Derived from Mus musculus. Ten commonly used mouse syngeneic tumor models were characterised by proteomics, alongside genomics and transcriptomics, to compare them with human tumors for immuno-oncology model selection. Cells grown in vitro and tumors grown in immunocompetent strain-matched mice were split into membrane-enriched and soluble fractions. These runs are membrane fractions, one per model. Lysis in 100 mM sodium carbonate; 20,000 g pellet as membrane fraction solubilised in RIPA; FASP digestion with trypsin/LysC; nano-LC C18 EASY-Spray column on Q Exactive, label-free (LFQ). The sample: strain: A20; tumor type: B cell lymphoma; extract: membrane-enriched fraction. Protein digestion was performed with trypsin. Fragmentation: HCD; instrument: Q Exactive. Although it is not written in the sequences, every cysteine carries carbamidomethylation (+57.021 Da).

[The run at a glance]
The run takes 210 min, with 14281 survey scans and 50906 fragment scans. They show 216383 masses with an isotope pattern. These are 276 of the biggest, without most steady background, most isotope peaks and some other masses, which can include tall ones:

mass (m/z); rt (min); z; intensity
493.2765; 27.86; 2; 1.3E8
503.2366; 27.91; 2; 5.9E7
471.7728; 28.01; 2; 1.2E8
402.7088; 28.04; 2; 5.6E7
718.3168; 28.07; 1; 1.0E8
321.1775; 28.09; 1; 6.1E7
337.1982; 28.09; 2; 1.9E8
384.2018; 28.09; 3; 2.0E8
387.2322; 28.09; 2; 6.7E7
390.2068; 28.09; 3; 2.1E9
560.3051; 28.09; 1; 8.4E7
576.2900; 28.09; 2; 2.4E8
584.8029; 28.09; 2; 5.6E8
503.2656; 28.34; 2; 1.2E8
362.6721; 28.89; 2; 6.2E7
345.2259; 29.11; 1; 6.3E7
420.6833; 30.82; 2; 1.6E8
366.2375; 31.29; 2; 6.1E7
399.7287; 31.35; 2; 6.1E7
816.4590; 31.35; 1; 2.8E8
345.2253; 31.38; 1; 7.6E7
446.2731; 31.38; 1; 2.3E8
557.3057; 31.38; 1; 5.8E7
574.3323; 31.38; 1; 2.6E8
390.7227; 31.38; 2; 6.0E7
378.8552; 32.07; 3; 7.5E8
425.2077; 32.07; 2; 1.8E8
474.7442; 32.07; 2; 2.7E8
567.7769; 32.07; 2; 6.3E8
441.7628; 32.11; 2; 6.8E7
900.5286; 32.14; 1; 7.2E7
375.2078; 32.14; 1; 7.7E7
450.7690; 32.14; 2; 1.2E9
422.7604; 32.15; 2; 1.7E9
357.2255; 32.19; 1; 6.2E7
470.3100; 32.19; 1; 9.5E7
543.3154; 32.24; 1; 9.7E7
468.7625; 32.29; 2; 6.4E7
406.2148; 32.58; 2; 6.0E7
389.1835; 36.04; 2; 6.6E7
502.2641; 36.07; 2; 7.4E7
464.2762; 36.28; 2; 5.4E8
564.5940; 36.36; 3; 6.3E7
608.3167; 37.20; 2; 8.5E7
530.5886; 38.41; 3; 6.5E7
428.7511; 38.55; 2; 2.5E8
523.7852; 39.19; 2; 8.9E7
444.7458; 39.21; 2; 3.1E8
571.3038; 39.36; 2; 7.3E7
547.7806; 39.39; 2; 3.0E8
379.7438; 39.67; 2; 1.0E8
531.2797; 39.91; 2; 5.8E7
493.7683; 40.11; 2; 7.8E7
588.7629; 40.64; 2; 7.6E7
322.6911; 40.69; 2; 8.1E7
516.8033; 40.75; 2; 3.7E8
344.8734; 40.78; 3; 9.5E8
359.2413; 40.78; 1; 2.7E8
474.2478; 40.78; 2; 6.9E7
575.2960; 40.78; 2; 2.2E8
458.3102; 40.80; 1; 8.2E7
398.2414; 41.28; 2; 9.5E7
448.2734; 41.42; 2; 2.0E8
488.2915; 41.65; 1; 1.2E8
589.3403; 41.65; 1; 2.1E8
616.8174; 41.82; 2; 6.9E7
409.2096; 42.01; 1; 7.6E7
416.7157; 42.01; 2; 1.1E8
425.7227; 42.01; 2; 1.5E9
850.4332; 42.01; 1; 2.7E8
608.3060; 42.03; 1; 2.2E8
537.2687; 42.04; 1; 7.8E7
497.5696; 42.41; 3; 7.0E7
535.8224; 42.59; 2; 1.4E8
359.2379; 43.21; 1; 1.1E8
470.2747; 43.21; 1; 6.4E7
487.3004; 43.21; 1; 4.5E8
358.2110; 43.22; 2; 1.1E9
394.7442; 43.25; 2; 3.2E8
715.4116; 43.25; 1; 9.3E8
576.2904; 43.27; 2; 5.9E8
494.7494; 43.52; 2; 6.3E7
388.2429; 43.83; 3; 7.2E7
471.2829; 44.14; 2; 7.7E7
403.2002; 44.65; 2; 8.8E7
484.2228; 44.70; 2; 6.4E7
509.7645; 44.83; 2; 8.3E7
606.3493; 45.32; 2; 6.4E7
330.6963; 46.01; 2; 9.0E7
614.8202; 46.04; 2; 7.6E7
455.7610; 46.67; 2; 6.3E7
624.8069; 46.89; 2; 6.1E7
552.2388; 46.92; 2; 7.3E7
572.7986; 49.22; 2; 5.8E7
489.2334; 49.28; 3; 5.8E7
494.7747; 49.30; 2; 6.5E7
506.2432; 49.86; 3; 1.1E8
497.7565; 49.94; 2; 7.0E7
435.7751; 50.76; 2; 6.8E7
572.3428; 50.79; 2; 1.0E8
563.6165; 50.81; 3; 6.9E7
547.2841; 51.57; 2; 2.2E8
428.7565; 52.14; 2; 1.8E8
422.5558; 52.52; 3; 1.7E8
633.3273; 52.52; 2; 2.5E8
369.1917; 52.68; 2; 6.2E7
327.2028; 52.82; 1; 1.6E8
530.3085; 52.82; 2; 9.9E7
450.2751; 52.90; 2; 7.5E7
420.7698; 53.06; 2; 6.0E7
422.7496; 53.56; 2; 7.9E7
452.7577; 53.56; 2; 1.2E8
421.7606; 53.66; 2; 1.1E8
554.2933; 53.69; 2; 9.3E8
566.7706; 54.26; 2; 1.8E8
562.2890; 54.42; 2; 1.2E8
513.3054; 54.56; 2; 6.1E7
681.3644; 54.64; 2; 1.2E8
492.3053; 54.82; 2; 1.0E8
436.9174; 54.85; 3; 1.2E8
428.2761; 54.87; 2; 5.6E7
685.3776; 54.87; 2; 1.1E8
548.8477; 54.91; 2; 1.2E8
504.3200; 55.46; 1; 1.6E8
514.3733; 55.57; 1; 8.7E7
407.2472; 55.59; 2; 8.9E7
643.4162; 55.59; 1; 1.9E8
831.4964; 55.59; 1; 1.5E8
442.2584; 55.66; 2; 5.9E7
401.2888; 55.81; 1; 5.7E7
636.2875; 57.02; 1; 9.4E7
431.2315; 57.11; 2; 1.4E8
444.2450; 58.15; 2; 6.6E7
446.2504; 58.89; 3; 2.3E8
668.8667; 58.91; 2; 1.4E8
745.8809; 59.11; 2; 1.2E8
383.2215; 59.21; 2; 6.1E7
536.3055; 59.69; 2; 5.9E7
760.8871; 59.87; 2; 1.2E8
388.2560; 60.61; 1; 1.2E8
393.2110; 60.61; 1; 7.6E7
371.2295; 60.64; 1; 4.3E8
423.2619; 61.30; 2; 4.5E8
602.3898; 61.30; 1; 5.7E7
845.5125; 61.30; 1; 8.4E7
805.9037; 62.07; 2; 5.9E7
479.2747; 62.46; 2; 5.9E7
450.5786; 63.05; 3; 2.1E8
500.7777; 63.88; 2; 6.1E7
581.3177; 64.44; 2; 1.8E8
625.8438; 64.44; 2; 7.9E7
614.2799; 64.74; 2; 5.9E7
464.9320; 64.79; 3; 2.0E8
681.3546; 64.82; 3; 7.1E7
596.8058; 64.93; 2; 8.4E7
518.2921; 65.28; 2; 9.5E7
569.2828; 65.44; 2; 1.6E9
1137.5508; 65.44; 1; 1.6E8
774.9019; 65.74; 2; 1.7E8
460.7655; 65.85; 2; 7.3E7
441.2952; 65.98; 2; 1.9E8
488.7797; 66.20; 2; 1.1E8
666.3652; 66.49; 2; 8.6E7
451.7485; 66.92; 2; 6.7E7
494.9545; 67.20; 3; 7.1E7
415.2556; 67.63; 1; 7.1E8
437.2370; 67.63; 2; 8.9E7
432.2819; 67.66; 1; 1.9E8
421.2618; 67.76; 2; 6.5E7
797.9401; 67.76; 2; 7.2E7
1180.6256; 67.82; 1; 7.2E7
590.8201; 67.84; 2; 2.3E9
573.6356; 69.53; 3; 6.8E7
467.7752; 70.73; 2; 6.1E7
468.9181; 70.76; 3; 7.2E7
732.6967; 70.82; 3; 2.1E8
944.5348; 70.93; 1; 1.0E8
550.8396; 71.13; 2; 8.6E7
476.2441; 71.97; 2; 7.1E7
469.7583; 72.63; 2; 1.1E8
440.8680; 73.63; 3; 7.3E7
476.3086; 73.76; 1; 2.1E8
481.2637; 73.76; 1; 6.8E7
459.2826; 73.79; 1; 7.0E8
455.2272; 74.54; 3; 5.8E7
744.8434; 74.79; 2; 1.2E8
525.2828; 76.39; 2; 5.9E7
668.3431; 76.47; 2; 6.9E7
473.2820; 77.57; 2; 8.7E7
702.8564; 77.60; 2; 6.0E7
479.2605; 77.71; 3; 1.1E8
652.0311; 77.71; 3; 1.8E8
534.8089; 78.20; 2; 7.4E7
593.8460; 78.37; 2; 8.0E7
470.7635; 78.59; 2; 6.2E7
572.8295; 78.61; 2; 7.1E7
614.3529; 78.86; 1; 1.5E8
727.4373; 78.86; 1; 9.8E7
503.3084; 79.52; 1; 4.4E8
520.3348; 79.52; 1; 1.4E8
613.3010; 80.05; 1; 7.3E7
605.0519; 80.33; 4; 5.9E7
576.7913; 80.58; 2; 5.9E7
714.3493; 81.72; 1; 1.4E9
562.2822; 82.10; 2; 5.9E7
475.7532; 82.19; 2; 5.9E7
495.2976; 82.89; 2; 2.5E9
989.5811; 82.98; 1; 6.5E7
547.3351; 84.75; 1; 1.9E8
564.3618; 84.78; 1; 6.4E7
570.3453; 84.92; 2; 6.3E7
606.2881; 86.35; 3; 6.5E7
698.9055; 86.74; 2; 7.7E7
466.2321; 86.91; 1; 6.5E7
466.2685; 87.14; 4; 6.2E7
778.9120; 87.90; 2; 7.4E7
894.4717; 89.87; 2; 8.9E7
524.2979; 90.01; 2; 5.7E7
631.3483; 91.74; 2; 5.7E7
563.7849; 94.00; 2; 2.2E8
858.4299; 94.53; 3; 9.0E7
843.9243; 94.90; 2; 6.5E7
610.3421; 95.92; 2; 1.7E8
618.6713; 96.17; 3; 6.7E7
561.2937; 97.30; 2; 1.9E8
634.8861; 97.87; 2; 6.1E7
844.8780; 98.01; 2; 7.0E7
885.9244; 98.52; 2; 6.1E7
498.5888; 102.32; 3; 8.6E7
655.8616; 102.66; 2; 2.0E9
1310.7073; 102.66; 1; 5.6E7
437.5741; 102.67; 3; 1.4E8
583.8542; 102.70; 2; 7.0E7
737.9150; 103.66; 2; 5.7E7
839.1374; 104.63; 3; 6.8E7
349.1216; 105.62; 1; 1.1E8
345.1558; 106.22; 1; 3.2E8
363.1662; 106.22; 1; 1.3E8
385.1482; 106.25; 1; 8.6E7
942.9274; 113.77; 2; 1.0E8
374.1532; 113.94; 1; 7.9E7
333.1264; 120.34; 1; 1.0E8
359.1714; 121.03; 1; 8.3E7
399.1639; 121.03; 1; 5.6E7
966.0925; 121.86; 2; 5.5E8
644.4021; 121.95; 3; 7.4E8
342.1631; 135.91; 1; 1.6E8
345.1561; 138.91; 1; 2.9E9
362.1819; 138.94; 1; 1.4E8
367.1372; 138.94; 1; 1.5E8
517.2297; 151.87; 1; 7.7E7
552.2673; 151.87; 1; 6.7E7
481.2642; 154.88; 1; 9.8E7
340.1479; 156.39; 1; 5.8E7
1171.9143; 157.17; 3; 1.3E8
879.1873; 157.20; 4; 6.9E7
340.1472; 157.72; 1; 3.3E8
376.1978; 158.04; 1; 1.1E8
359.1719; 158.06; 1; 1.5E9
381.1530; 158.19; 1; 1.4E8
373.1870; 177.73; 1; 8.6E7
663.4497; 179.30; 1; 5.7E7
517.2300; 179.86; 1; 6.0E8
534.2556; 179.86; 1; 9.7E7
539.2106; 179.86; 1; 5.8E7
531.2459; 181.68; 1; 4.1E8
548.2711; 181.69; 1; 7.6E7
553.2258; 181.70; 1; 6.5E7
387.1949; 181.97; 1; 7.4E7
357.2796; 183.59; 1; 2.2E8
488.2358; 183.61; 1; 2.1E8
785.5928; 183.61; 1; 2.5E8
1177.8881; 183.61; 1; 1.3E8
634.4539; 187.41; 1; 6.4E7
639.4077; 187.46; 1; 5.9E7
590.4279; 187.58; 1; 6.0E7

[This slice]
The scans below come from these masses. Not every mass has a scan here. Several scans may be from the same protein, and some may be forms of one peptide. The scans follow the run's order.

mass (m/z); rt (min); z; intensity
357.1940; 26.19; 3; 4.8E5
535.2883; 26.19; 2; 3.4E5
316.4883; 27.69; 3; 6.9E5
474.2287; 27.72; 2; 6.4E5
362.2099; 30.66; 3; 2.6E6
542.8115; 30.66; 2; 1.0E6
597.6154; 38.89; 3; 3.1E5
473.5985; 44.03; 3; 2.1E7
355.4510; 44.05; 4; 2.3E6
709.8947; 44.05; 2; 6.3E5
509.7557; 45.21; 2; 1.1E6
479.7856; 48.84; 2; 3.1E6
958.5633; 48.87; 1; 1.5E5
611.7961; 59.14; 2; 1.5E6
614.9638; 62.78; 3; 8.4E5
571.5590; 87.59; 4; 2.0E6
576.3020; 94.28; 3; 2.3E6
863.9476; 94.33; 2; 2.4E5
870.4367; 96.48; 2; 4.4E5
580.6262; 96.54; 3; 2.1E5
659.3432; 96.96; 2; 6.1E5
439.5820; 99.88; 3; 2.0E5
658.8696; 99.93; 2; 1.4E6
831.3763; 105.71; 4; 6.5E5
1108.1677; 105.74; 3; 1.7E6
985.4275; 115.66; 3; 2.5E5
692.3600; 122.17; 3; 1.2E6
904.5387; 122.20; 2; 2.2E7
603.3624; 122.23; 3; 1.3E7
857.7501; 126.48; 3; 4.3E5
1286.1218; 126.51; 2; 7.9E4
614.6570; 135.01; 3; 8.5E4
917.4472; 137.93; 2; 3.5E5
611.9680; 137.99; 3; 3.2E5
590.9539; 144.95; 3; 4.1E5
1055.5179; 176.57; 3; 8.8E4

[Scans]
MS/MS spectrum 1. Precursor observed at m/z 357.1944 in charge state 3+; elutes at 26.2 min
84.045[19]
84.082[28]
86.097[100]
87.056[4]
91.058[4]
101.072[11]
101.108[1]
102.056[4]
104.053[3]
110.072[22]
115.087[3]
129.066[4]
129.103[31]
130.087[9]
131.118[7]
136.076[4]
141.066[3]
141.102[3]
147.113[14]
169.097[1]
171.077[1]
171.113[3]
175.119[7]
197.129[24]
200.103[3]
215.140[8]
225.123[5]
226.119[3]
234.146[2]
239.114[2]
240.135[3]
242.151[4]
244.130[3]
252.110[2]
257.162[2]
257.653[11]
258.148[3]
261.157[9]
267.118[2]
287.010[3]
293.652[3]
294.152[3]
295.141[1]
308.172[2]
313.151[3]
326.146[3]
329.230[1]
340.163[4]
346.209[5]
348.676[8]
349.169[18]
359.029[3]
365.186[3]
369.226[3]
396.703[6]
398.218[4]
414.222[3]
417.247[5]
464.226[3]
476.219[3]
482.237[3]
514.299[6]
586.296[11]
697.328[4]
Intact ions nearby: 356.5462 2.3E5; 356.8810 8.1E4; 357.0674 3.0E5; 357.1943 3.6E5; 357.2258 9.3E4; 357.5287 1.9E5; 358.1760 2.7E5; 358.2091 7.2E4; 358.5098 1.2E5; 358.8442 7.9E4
What each peak is:
147.113,y1 +K
261.157,y2 +N
398.218,y3 +H
586.296,y5 +ST
293.652,y5^2
414.222,y7^2 +LQ
129.103,y1-H2O
130.087,y1-NH3
244.130,y2-NH3
482.237,y4-NH3
697.328,y6-NH3
348.676,y6-H2O^2
349.169,y6-NH3^2
225.123,b2-H2O
396.703,b7-NH3^2
102.056,a1
215.140,a2
239.114,int TH
242.151,int LQ
252.110,int HN
326.146,int STH
84.045,imm. E-H2O
84.082,imm. K-NH3
86.097,imm. L/I
87.056,imm. N
101.072,imm. Q
101.108,imm. K
110.072,imm. H
Plausible peptides:
1. ELLQSTHNK [99%]
Source protein: Small ribosomal subunit protein mS29 (Dap3, Q9ER88)

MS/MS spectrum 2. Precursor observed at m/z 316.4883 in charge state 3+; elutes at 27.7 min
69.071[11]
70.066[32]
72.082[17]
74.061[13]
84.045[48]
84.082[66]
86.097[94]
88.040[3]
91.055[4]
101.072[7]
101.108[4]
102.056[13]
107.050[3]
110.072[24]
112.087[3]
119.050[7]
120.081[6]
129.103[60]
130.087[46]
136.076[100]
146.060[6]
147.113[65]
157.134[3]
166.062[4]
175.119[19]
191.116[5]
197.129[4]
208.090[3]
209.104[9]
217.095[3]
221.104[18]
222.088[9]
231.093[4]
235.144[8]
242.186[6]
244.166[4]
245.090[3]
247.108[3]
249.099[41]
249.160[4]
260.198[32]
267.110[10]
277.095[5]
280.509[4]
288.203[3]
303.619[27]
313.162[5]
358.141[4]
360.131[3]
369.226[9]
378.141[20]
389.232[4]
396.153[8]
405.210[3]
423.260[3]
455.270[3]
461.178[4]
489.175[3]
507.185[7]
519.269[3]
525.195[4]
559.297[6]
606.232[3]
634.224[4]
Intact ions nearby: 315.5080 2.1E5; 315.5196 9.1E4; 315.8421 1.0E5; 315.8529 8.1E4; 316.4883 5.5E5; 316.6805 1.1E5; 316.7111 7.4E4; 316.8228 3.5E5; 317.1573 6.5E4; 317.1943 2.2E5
What each peak is:
147.113,y1 +K
74.061,y1^2
260.198,y2 +L
423.260,y3 +Y
267.110,b2 +EH
396.153,b3 +E
525.195,b4 +E
129.103,y1-H2O
130.087,y1-NH3
242.186,y2-H2O
249.099,b2-H2O
378.141,b3-H2O
507.185,b4-H2O
102.056,a1
84.045,imm. E-H2O
84.082,imm. K-NH3
86.097,imm. L/I
101.108,imm. K
110.072,imm. H
136.076,imm. Y
Plausible peptides:
1. EHEEYLK [95%]
Source protein: DDRGK domain-containing protein 1 (Ddrgk1, Q80WW9)

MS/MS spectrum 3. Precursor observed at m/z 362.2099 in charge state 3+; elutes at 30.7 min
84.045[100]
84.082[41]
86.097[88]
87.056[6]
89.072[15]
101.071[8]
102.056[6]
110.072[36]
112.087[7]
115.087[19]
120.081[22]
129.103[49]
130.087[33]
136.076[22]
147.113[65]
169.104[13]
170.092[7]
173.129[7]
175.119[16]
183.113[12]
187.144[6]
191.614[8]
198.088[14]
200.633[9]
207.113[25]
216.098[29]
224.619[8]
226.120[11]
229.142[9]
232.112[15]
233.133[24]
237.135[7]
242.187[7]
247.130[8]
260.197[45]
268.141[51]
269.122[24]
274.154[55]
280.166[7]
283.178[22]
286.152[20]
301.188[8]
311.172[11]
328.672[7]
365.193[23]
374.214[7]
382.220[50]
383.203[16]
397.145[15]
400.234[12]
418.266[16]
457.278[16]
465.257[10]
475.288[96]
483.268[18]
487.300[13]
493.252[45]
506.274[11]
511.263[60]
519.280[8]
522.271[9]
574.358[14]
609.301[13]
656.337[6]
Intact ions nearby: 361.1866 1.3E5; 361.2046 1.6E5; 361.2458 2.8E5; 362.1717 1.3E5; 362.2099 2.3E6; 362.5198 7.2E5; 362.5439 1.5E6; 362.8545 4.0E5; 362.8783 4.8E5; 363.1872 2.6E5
What each peak is:
147.113,y1 +K
260.197,y2 +I
418.266,y4 +GT
475.288,y5 +G
574.358,y6 +V
400.234,y8^2 +PQ
286.152,b2 +ER
383.203,b3 +P
511.263,b4 +Q
129.103,y1-H2O
130.087,y1-NH3
242.187,y2-H2O
200.633,y4-H2O^2
457.278,y5-H2O
229.142,y5-H2O^2
268.141,b2-H2O
269.122,b2-NH3
365.193,b3-H2O
493.252,b4-H2O
247.130,b4-H2O^2
102.056,a1
483.268,a4
198.088,int GGT-H2O
216.098,int GGT
226.120,int PQ
382.220,int RPQ
84.045,imm. E-H2O
84.082,imm. K-NH3
86.097,imm. L/I
101.071,imm. Q
112.087,imm. R-NH3
Plausible peptides:
1. ERPQVGGTIK [99%]
Source protein: Cytochrome b-245 light chain (Cyba, Q61462)

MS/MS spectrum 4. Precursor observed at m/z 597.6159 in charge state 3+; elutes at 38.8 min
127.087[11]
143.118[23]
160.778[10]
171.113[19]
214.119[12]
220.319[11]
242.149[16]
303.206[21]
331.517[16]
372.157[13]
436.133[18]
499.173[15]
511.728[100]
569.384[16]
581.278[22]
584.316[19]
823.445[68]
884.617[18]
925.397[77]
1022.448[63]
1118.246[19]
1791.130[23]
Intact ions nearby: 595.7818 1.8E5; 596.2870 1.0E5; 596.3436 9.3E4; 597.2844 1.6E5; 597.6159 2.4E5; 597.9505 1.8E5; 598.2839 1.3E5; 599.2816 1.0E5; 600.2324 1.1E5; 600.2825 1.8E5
What each peak is:
581.278,y5
925.397,y8 +PCS
1022.448,y9 +P
511.728,y9^2
171.113,b2 +VA
242.149,b3 +A
143.118,a2
214.119,int AAA
Plausible peptides:
1. VAAAAGSGPSPPCSPGHDR [90%]
Source protein: Phosphatidylinositol 4-kinase type 2-alpha (Pi4k2a, Q2TBE6)

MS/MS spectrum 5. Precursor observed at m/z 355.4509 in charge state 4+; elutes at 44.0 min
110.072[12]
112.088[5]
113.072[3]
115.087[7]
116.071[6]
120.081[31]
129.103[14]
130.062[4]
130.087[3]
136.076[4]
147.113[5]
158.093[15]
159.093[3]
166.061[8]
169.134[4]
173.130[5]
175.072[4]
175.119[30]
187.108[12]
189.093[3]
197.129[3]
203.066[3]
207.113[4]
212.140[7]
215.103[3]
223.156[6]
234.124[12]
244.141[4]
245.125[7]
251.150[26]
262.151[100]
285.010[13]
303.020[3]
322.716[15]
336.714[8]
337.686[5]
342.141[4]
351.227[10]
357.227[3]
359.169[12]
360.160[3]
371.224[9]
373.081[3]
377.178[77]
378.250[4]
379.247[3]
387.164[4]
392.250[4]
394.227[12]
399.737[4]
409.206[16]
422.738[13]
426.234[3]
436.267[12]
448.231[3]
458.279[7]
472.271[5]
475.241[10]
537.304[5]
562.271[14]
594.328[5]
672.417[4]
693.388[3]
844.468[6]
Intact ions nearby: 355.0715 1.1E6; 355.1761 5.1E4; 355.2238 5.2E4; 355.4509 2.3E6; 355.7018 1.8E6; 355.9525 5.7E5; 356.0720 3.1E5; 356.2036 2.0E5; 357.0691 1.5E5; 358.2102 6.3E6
What each peak is:
175.119,y1 +R
262.151,y2 +S
377.178,y3 +D
189.093,y3^2
251.150,b2 +LH
379.247,b3 +K
672.417,b6 +PPV
336.714,b6^2
394.227,b7^2 +D
472.271,b9^2 +VG
158.093,y1-NH3
244.141,y2-H2O
245.125,y2-NH3
359.169,y3-H2O
223.156,a2
169.134,int PV-CO
175.072,int DS-CO
187.108,int VD-CO
197.129,int PV
203.066,int DS
215.103,int VD
409.206,int PPVD
110.072,imm. H
112.088,imm. R-NH3
Plausible peptides:
1. LHKPPVDVGVDSR [98%]
Source protein: Monocarboxylate transporter 4 (Slc16a3, P57787)

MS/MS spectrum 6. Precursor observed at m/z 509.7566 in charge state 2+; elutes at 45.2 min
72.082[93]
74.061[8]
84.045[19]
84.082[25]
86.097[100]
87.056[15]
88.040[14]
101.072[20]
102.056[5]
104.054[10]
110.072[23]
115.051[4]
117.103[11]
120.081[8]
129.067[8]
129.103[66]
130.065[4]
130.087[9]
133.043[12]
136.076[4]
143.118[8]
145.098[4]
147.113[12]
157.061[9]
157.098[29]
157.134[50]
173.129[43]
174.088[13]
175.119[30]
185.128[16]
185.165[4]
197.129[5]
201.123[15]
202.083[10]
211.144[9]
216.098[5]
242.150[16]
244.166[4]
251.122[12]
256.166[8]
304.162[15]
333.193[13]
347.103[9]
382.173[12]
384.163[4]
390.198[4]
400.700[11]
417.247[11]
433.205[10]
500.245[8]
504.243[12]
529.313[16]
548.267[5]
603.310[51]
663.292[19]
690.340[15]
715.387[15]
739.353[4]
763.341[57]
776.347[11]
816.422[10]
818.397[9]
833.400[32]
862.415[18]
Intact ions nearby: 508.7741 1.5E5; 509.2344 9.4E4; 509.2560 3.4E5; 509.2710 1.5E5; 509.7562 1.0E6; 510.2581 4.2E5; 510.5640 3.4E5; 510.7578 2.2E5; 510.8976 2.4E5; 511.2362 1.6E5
What each peak is:
175.119,y1 +R
304.162,y2 +E
417.247,y3 +I
603.310,y5 +GE
763.341,y6 +C
382.173,y6^2
862.415,y7 +V
157.098,b2 +GV
256.166,b3 +V
129.103,a2
347.103,int CGE
72.082,imm. V
84.045,imm. E-H2O
86.097,imm. L/I
102.056,imm. E
133.043,imm. C(cam)
Plausible peptides:
1. GVVCGEIER [99%]
Source protein: CCAAT/enhancer-binding protein zeta (Cebpz, P53569)
Probable second peptide in the scan: SLQSVAEER/2 at m/z 509.76, with b2 201.123, y3 433.205, y4 504.243, y6 690.340, y7 818.397

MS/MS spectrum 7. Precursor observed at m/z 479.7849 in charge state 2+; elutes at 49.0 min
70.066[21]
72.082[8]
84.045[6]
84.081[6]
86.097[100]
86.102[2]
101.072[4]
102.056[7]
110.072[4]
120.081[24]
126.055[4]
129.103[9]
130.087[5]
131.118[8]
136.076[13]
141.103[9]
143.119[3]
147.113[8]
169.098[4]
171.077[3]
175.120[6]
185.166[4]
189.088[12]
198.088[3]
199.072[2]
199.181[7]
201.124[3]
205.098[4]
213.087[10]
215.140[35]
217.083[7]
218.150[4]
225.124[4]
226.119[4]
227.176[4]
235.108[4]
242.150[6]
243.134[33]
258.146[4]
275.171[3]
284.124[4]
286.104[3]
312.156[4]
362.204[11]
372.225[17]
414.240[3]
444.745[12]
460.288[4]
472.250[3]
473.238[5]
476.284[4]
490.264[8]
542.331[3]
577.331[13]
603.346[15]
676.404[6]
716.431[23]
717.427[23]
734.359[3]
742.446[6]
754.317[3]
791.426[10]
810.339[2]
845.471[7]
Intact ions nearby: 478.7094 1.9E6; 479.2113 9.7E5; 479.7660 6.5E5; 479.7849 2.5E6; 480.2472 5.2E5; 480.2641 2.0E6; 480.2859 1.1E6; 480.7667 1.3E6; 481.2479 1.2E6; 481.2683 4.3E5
What each peak is:
147.113,y1 +K
275.171,y2 +Q
362.204,y3 +S
490.264,y4 +Q
603.346,y5 +I
716.431,y6 +I
845.471,y7 +E
243.134,b2 +LE
129.103,y1-H2O
130.087,y1-NH3
258.146,y2-NH3
472.250,y4-H2O
473.238,y4-NH3
414.240,y7-H2O^2
225.124,b2-H2O
215.140,a2
199.181,int II-CO
227.176,int II
242.150,int IQ
84.045,imm. E-H2O
84.081,imm. K-NH3
86.097,imm. L/I
101.072,imm. Q
102.056,imm. E
Plausible peptides:
1. LEIIQSQK [99%]
Source protein: Tyrosine-protein phosphatase non-receptor type 6 (Ptpn6, P29351)

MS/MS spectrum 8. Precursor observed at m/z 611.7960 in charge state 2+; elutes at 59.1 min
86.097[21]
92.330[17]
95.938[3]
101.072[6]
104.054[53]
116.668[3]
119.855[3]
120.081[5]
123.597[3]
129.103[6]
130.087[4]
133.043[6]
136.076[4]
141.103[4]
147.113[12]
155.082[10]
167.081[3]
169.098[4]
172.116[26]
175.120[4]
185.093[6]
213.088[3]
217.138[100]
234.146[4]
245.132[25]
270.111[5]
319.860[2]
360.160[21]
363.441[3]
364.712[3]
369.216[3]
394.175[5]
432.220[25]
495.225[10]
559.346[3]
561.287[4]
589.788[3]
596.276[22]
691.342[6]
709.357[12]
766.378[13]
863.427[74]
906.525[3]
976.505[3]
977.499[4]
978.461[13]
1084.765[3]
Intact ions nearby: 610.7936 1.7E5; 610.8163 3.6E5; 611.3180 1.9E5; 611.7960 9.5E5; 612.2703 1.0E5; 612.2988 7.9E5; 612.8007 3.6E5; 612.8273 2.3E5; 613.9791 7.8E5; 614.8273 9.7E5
What each peak is:
147.113,y1 +K
234.146,y2 +S
394.175,y3 +C
495.225,y4 +T
596.276,y5 +T
709.357,y6 +L
766.378,y7 +G
863.427,y8 +P
432.220,y8^2
978.461,y9 +D
245.132,b2 +ML
360.160,b3 +D
129.103,y1-H2O
130.087,y1-NH3
691.342,y6-H2O
217.138,a2
155.082,int PG
185.093,int DP-CO
213.088,int DP
270.111,int DPG
369.216,int PGLT
86.097,imm. L/I
104.054,imm. M
133.043,imm. C(cam)
Plausible peptides:
1. MLDPGLTTCSK [99%]
Source protein: CCAAT/enhancer-binding protein zeta (Cebpz, P53569)

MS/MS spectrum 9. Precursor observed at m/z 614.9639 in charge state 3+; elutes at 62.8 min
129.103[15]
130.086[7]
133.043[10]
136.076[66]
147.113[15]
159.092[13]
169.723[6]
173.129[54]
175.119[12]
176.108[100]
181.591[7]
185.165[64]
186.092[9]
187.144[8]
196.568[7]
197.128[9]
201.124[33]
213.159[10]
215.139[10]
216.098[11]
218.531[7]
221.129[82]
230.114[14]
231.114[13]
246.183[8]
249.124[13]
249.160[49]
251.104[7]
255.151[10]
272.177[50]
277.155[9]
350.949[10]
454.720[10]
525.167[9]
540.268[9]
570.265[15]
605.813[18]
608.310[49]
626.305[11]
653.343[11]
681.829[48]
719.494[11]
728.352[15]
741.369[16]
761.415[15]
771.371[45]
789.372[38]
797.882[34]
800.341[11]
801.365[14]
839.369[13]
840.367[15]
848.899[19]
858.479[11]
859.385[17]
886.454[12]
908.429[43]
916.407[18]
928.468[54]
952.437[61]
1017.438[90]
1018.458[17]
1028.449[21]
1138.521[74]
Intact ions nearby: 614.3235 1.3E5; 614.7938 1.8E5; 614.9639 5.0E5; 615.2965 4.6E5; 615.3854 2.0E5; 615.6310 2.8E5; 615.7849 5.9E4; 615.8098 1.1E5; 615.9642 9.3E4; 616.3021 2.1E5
What each peak is:
147.113,y1 +K
608.310,y5
771.371,y6 +Y
908.429,y7 +H
454.720,y7^2
1138.521,y9 +TE
626.305,y10^2 +I
797.882,y13^2 +NTQ
249.124,b2 +FT
129.103,y1-H2O
130.086,y1-NH3
681.829,y11-NH3^2
231.114,b2-H2O
789.372,b7-NH3
840.367,b14-NH3^2
221.129,a2
133.043,imm. C(cam)
136.076,imm. Y
Plausible peptides:
1. FTNTQITEHYSTCIK [99%]
Source protein: Condensin complex subunit 2 (Ncaph, Q8C156)

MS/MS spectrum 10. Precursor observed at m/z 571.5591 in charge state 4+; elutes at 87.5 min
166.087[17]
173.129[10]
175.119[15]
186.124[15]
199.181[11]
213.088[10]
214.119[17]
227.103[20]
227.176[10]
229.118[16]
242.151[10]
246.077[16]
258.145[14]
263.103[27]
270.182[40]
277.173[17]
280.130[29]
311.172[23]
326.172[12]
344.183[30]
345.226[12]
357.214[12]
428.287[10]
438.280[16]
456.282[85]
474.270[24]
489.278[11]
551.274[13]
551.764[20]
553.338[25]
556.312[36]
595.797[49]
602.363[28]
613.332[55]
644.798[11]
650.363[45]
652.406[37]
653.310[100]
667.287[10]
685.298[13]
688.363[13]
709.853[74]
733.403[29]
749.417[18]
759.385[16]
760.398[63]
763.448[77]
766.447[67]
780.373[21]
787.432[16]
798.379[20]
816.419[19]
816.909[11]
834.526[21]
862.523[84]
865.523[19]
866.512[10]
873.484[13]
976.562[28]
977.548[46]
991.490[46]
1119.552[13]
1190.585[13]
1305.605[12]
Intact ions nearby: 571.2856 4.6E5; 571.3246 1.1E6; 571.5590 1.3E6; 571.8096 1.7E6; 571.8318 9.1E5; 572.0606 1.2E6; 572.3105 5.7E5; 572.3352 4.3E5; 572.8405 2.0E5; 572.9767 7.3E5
What each peak is:
175.119,y1 +R
345.226,y3 +VA
474.270,y4 +E
602.363,y5 +K
733.403,y6 +M
991.490,y8 +EE
1119.552,y9 +Q
1190.585,y10 +A
595.797,y10^2
1305.605,y11 +D
653.310,y11^2
709.853,y12^2 +L
759.385,y13^2 +V
258.145,b2 +KE
357.214,b3 +V
456.282,b4 +V
553.338,b5 +P
277.173,b5^2
652.406,b6 +V
766.447,b7 +N
865.523,b8 +V
551.274,y9-H2O^2
551.764,y9-NH3^2
644.798,y11-NH3^2
749.417,b7-NH3
428.287,a4
186.124,int VN-CO
214.119,int VN
229.118,int EV
311.172,int PVN
Plausible peptides:
1. KEVVPVNVLDAQEEMKEVAR [99%]
Source protein: Bifunctional glutamate/proline--tRNA ligase (Eprs1, Q8CGC7)

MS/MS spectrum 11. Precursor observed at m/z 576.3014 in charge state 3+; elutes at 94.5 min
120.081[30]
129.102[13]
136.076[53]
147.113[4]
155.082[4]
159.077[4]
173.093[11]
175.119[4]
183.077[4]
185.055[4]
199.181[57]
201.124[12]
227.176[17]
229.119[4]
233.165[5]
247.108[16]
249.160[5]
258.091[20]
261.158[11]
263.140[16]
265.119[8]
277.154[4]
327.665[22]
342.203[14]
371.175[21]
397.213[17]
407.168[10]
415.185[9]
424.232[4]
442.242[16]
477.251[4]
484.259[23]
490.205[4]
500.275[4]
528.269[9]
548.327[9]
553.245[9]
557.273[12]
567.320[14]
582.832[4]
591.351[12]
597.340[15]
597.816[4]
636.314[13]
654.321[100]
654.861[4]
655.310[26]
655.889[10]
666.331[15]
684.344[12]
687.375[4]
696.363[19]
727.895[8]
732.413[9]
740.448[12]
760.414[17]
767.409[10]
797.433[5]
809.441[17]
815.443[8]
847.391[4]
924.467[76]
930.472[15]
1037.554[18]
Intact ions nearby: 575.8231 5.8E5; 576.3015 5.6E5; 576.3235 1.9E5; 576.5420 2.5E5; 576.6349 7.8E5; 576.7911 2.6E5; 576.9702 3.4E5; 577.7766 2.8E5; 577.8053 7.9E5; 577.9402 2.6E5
What each peak is:
147.113,y1 +K
442.242,y4 +GHT
557.273,y5 +D
654.321,y6 +P
327.665,y6^2
767.409,y7 +I
930.472,y8 +Y
684.344,b6
797.433,b7 +I
129.102,y1-H2O
424.232,y4-H2O
636.314,y6-H2O
183.077,b2-H2O
553.245,b5-H2O
666.331,b6-H2O
173.093,a2
371.175,int PCI
407.168,int PDGH
484.259,int PCIL
760.414,int PCILIY
136.076,imm. Y
Plausible peptides:
1. EAPCILIYIPDGHTK [99%]
Source protein: Bifunctional glutamate/proline--tRNA ligase (Eprs1, Q8CGC7)
Probable second peptide in the scan: LLDIEGLYSK/2 at m/z 575.82, with b2 227.176, b3 342.203, y3 397.213, y5 567.320, y6 696.363, y7 809.441, y8 924.467, y9 1037.554

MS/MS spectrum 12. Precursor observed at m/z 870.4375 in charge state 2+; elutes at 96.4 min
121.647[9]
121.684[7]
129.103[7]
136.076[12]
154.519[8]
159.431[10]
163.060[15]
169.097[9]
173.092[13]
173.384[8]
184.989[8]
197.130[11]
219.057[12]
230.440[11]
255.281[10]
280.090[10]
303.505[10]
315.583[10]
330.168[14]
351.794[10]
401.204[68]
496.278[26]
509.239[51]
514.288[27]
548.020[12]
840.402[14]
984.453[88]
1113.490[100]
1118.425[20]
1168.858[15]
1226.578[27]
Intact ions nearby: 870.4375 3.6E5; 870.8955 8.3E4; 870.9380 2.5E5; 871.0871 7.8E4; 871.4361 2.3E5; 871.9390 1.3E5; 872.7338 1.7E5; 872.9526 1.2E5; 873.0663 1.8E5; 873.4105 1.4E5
What each peak is:
509.239,y4
840.402,y7 +MTV
984.453,y9 +GS
1113.490,y10 +E
1226.578,y11 +I
173.092,b2 +AT
401.204,b4 +LD
514.288,b5 +L
129.103,y1-H2O
496.278,b5-H2O
330.168,int TLD
Plausible peptides:
1. ATLDLIEGSMTVCTTK [90%]
Source protein: KRR1 small subunit processome component homolog (Krr1, Q8BGA5)

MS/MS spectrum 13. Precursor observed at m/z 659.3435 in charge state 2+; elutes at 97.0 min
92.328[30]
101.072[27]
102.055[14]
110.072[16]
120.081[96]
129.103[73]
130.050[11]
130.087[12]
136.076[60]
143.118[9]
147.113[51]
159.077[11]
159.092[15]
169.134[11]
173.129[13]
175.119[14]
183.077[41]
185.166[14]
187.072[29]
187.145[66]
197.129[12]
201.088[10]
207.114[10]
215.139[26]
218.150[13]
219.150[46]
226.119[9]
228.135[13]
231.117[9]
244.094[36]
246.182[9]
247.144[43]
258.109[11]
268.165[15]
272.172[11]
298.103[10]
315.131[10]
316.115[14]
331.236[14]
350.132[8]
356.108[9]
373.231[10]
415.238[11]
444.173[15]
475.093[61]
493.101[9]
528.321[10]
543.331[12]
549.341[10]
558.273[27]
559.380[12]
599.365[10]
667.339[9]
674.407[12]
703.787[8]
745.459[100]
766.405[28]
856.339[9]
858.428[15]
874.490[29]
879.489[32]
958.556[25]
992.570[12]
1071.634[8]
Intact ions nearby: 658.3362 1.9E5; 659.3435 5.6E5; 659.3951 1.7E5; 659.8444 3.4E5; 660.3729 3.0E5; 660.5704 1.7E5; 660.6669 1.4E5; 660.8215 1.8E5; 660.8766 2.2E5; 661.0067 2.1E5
What each peak is:
147.113,y1 +K
218.150,y2 +A
331.236,y3 +L
549.341,y5 +AF
745.459,y7 +PV
373.231,y7^2
130.050,b1 +(ac)-S
201.088,b2 +A
316.115,b3 +D
444.173,b4 +Q
129.103,y1-H2O
130.087,y1-NH3
183.077,b2-H2O
298.103,b3-H2O
102.055,a1
268.165,int PVA
315.131,int ADQ
415.238,int PVAF
528.321,int PVAFL
101.072,imm. Q
120.081,imm. F
Plausible peptides:
1. (ac)-SADQEPVAFLAK [99%]
Source protein: CCAAT/enhancer-binding protein zeta (Cebpz, P53569)

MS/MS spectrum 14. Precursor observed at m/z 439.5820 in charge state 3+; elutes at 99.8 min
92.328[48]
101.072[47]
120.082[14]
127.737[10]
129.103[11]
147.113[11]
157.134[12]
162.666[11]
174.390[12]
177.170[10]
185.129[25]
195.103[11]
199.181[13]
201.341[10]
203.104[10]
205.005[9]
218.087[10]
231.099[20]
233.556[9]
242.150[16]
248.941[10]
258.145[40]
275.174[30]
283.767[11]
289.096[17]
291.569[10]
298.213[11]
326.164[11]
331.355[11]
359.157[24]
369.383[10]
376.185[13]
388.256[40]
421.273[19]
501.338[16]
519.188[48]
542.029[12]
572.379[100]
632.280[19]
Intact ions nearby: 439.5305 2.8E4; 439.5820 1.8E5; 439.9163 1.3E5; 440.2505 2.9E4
What each peak is:
147.113,y1 +K
275.174,y2 +Q
388.256,y3 +L
501.338,y4 +L
572.379,y5 +A
231.099,b2 +TE
359.157,b3 +Q
519.188,b4 +C
632.280,b5 +L
129.103,y1-H2O
258.145,y2-NH3
203.104,a2
157.134,int LA-CO
185.129,int LA
242.150,int LQ
289.096,int QC
298.213,int LLA
101.072,imm. Q
Plausible peptides:
1. TEQCLLALLQK [99%]
Source protein: Tyrosine-protein kinase BAZ1B (Baz1b, Q9Z277)

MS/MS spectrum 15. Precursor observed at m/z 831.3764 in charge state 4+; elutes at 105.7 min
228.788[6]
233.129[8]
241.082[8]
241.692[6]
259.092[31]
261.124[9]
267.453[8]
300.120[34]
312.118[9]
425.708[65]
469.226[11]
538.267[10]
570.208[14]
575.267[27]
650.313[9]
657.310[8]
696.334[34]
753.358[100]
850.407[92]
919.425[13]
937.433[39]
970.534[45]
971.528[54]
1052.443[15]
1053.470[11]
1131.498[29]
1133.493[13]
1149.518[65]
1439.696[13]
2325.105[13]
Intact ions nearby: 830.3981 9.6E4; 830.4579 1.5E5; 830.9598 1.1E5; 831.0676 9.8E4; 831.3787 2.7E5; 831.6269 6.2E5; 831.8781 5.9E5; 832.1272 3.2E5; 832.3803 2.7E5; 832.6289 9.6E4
What each peak is:
538.267,y4
696.334,y6 +GT
753.358,y7 +G
850.407,y8 +P
425.708,y8^2
937.433,y9 +S
469.226,y9^2
1149.518,y11 +PD
575.267,y11^2
261.124,y4-NH3^2
919.425,y9-H2O
1131.498,y11-H2O
312.118,b3-H2O
570.208,b5-H2O
241.082,int EE-H2O
259.092,int EE
300.120,int PDS
Plausible peptides:
1. EAEEEFWQNQHPQPYIFPDSPGGTSFER [90%]
Source protein: NADH dehydrogenase [ubiquinone] 1 beta subcomplex subunit 9 (Ndufb9, Q9CQJ8)

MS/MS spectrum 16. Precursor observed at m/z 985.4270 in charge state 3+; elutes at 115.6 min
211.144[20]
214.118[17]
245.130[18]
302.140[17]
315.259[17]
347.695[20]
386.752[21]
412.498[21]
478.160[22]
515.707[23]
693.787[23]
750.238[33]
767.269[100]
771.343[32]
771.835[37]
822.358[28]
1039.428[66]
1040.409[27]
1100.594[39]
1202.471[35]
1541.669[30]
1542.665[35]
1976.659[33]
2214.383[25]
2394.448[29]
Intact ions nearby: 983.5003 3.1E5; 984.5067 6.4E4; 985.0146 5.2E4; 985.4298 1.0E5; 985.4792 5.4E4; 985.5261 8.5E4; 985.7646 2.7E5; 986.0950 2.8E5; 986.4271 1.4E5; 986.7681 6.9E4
What each peak is:
822.358,y7
1039.428,y9 +GC
1202.471,y10 +Y
1541.669,y13 +PLE
771.343,y13^2
767.269,b6
750.238,b6-NH3
211.144,int PL
214.118,int NV
1542.665,y13 isotope
Plausible peptides:
1. CDYDNVPTTVFTPLEYGCCGLSEEK [60%]
Source protein: Thioredoxin reductase 1, cytoplasmic (Txnrd1, Q9JMH6), if the peptide is right

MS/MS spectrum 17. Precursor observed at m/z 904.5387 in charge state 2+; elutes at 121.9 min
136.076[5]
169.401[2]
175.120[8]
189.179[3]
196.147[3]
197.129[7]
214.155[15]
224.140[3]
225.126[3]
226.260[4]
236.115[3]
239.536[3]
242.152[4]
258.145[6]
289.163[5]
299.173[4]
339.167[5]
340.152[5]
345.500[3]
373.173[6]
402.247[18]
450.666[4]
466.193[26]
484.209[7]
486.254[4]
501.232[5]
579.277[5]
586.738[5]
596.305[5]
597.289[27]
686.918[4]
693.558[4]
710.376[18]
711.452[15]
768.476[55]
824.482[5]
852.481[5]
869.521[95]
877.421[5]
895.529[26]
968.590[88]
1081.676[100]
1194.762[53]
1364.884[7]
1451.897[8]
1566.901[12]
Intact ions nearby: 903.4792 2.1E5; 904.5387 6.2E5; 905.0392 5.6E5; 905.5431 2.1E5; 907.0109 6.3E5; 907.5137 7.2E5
What each peak is:
175.120,y1 +R
289.163,y2 +N
402.247,y3 +I
711.452,y6 +PLV
768.476,y7 +G
869.521,y8 +T
968.590,y9 +V
1081.676,y10 +L
1194.762,y11 +L
1451.897,y14 +SGL
242.152,b2 +QL
501.232,b5 +DSG
224.140,b2-H2O
225.126,b2-NH3
339.167,b3-H2O
340.152,b3-NH3
484.209,b5-NH3
596.305,b6-H2O
597.289,b6-NH3
710.376,b7-NH3
214.155,a2
895.529,parent-H2O^2
258.145,int SGL
373.173,int LDSG
Plausible peptides:
1. QLDSGLLLVTGPLVINR [99%]
Source protein: Large ribosomal subunit protein eL6 (Rpl6, P47911)

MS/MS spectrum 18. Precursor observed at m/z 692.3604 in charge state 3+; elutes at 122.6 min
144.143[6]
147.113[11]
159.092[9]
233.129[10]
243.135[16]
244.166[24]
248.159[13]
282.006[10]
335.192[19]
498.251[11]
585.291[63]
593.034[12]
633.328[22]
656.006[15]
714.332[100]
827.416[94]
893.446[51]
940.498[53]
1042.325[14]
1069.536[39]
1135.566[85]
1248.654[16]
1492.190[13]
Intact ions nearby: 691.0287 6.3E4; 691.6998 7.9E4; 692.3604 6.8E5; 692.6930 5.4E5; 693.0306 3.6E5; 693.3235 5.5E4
What each peak is:
147.113,y1 +K
248.159,y2 +T
335.192,y3 +S
498.251,y4 +Y
585.291,y5 +S
714.332,y6 +E
827.416,y7 +L
940.498,y8 +I
1069.536,y9 +E
633.328,b5
893.446,b7 +PY
1135.566,b9 +LE
1248.654,b10 +I
159.092,y3-H2O^2
243.135,int LE
Plausible peptides:
1. LKDFEPYLEILESYSTK [99%]
Source protein: Sphingosine-1-phosphate lyase 1 (Sgpl1, Q8R0X7)

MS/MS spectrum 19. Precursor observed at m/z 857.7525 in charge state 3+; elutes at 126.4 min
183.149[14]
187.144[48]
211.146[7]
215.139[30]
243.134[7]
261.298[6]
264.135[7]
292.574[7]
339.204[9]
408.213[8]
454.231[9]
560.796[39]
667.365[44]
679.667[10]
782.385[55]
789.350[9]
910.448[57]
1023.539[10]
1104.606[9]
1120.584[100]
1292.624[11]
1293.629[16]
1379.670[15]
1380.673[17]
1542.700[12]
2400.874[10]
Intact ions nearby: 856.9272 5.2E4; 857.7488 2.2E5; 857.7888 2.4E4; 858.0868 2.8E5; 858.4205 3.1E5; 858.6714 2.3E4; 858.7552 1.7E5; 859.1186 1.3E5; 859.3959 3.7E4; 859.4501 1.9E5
What each peak is:
667.365,y5
782.385,y6 +D
910.448,y7 +Q
1023.539,y8 +L
1120.584,y9 +P
560.796,y9^2
1292.624,y11 +GD
1379.670,y12 +S
1542.700,y13 +Y
215.139,b2 +TI
187.144,a2
183.149,int PL-CO
211.146,int PL
243.134,int LE
339.204,int PLQ
454.231,int DPLQ
1293.629,y11 isotope
1380.673,y12 isotope
Plausible peptides:
1. TILEGNCIQYSGDPLQDFTLMR [90%]
Source protein: CCAAT/enhancer-binding protein zeta (Cebpz, P53569)

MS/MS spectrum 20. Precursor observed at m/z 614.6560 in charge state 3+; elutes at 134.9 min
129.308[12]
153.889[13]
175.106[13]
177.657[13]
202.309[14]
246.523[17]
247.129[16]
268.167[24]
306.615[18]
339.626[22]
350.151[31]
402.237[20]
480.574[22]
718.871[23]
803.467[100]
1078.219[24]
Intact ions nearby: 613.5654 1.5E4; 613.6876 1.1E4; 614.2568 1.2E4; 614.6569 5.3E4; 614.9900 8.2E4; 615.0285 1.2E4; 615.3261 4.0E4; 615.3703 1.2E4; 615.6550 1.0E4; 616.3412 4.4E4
What each peak is:
803.467,y7
402.237,y7^2
350.151,b2 +YW
268.167,int PGL
Plausible peptides:
1. YWLFSNEVPGLFIEK [60%]
Source protein: Tyrosine-protein kinase BAZ1B (Baz1b, Q9Z277), if the peptide is right

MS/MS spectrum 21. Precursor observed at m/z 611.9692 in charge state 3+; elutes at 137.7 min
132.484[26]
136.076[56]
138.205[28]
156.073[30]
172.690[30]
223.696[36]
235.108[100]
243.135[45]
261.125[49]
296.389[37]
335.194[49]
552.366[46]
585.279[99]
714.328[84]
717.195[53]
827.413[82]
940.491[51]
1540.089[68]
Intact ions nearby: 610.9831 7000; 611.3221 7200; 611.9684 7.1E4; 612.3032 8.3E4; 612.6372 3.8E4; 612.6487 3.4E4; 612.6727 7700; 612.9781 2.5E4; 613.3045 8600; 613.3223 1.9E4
Against scan 18, the neutral mass is about 241.17 Da lighter. Shared peaks include scan 18's y3, y5, y6, y7 and y8.
What each peak is:
335.194,y3 +STK
585.279,y5 +SY
714.328,y6 +E
827.413,y7 +L
940.491,y8 +I
235.108,a2
243.135,int LE
261.125,int PY
136.076,imm. Y
Plausible peptides:
1. DFEPYLEILESYSTK [90%]
Source protein: Sphingosine-1-phosphate lyase 1 (Sgpl1, Q8R0X7)

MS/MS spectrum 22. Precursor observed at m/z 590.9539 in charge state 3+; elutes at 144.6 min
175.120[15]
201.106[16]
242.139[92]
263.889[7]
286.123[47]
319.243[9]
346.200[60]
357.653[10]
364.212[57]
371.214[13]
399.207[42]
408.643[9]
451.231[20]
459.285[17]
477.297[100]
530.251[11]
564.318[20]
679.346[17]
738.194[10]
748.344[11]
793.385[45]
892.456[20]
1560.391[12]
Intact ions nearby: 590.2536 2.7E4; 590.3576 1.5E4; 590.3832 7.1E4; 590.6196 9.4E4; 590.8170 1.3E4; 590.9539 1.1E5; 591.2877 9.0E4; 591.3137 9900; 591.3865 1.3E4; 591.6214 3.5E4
What each peak is: nothing assigned
Plausible peptides: unidentified

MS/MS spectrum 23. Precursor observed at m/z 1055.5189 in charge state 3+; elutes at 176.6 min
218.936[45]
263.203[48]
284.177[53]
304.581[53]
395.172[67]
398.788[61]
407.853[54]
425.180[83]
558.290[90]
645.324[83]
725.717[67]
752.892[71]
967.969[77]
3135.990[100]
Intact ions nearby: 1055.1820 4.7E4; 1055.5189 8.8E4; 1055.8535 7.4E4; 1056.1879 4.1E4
What each peak is:
558.290,y5
645.324,y6 +S
425.180,b3 +NYF
Plausible peptides:
1. NYFAPLDVVYCIVSEAGASIYSVSPEANK isolated at M+1 [60%]
Source protein: S1 RNA-binding domain-containing protein 1 (Srbd1, Q497V5), if the peptide is right

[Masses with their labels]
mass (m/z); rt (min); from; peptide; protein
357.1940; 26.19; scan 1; ELLQSTHNK; Dap3
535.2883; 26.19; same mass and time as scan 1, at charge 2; ELLQSTHNK; Dap3
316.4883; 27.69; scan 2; EHEEYLK; Ddrgk1
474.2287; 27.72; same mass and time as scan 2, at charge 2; EHEEYLK; Ddrgk1
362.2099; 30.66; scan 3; ERPQVGGTIK; Cyba
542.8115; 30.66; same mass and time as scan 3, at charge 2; ERPQVGGTIK; Cyba
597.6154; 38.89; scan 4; VAAAAGSGPSPPCSPGHDR; Pi4k2a
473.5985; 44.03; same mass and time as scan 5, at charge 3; LHKPPVDVGVDSR; Slc16a3
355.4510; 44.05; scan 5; LHKPPVDVGVDSR; Slc16a3
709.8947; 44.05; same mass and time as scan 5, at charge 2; LHKPPVDVGVDSR; Slc16a3
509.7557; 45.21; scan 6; GVVCGEIER; Cebpz
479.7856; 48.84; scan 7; LEIIQSQK; Ptpn6
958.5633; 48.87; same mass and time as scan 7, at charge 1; LEIIQSQK; Ptpn6
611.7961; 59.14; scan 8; MLDPGLTTCSK; Cebpz
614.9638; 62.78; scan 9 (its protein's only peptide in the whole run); FTNTQITEHYSTCIK; Ncaph (rests on one peptide)
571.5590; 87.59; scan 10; KEVVPVNVLDAQEEMKEVAR; Eprs1
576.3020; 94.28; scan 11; EAPCILIYIPDGHTK; Eprs1
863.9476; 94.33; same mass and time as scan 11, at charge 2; EAPCILIYIPDGHTK; Eprs1
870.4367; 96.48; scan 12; ATLDLIEGSMTVCTTK; Krr1
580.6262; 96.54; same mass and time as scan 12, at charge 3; ATLDLIEGSMTVCTTK; Krr1
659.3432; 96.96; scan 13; (ac)-SADQEPVAFLAK; Cebpz
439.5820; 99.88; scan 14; TEQCLLALLQK; Baz1b
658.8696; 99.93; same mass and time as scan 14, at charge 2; TEQCLLALLQK; Baz1b
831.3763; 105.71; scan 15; EAEEEFWQNQHPQPYIFPDSPGGTSFER; Ndufb9
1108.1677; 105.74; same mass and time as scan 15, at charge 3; EAEEEFWQNQHPQPYIFPDSPGGTSFER; Ndufb9
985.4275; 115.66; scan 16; CDYDNVPTTVFTPLEYGCCGLSEEK (uncertain); Txnrd1, if the peptide is right
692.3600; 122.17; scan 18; LKDFEPYLEILESYSTK; Sgpl1
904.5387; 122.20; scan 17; QLDSGLLLVTGPLVINR; Rpl6
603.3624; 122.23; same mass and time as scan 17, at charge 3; QLDSGLLLVTGPLVINR; Rpl6
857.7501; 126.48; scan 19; TILEGNCIQYSGDPLQDFTLMR; Cebpz
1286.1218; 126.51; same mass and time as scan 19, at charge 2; TILEGNCIQYSGDPLQDFTLMR; Cebpz
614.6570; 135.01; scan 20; YWLFSNEVPGLFIEK (uncertain); Baz1b, if the peptide is right
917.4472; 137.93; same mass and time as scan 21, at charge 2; DFEPYLEILESYSTK; Sgpl1
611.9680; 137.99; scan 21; DFEPYLEILESYSTK; Sgpl1
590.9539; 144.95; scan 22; no label; -
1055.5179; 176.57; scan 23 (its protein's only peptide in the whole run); NYFAPLDVVYCIVSEAGASIYSVSPEANK isolated at M+1 (uncertain); Srbd1, if the peptide is right (rests on one peptide)

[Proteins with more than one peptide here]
- Scans 6, 8, 13 and 19: 4 peptides of CCAAT/enhancer-binding protein zeta (Cebpz, P53569). These scans cover residues 2-13, 418-426, 552-562 and 734-755 of its 1052 residues.
- Scans 10 and 11: 2 peptides of Bifunctional glutamate/proline--tRNA ligase (Eprs1, Q8CGC7). These scans cover residues 513-532 and 694-708 of its 1512 residues.
- Scans 18 and 21: 2 peptides of Sphingosine-1-phosphate lyase 1 (Sgpl1, Q8R0X7). These scans cover residues 9-25 of its 568 residues.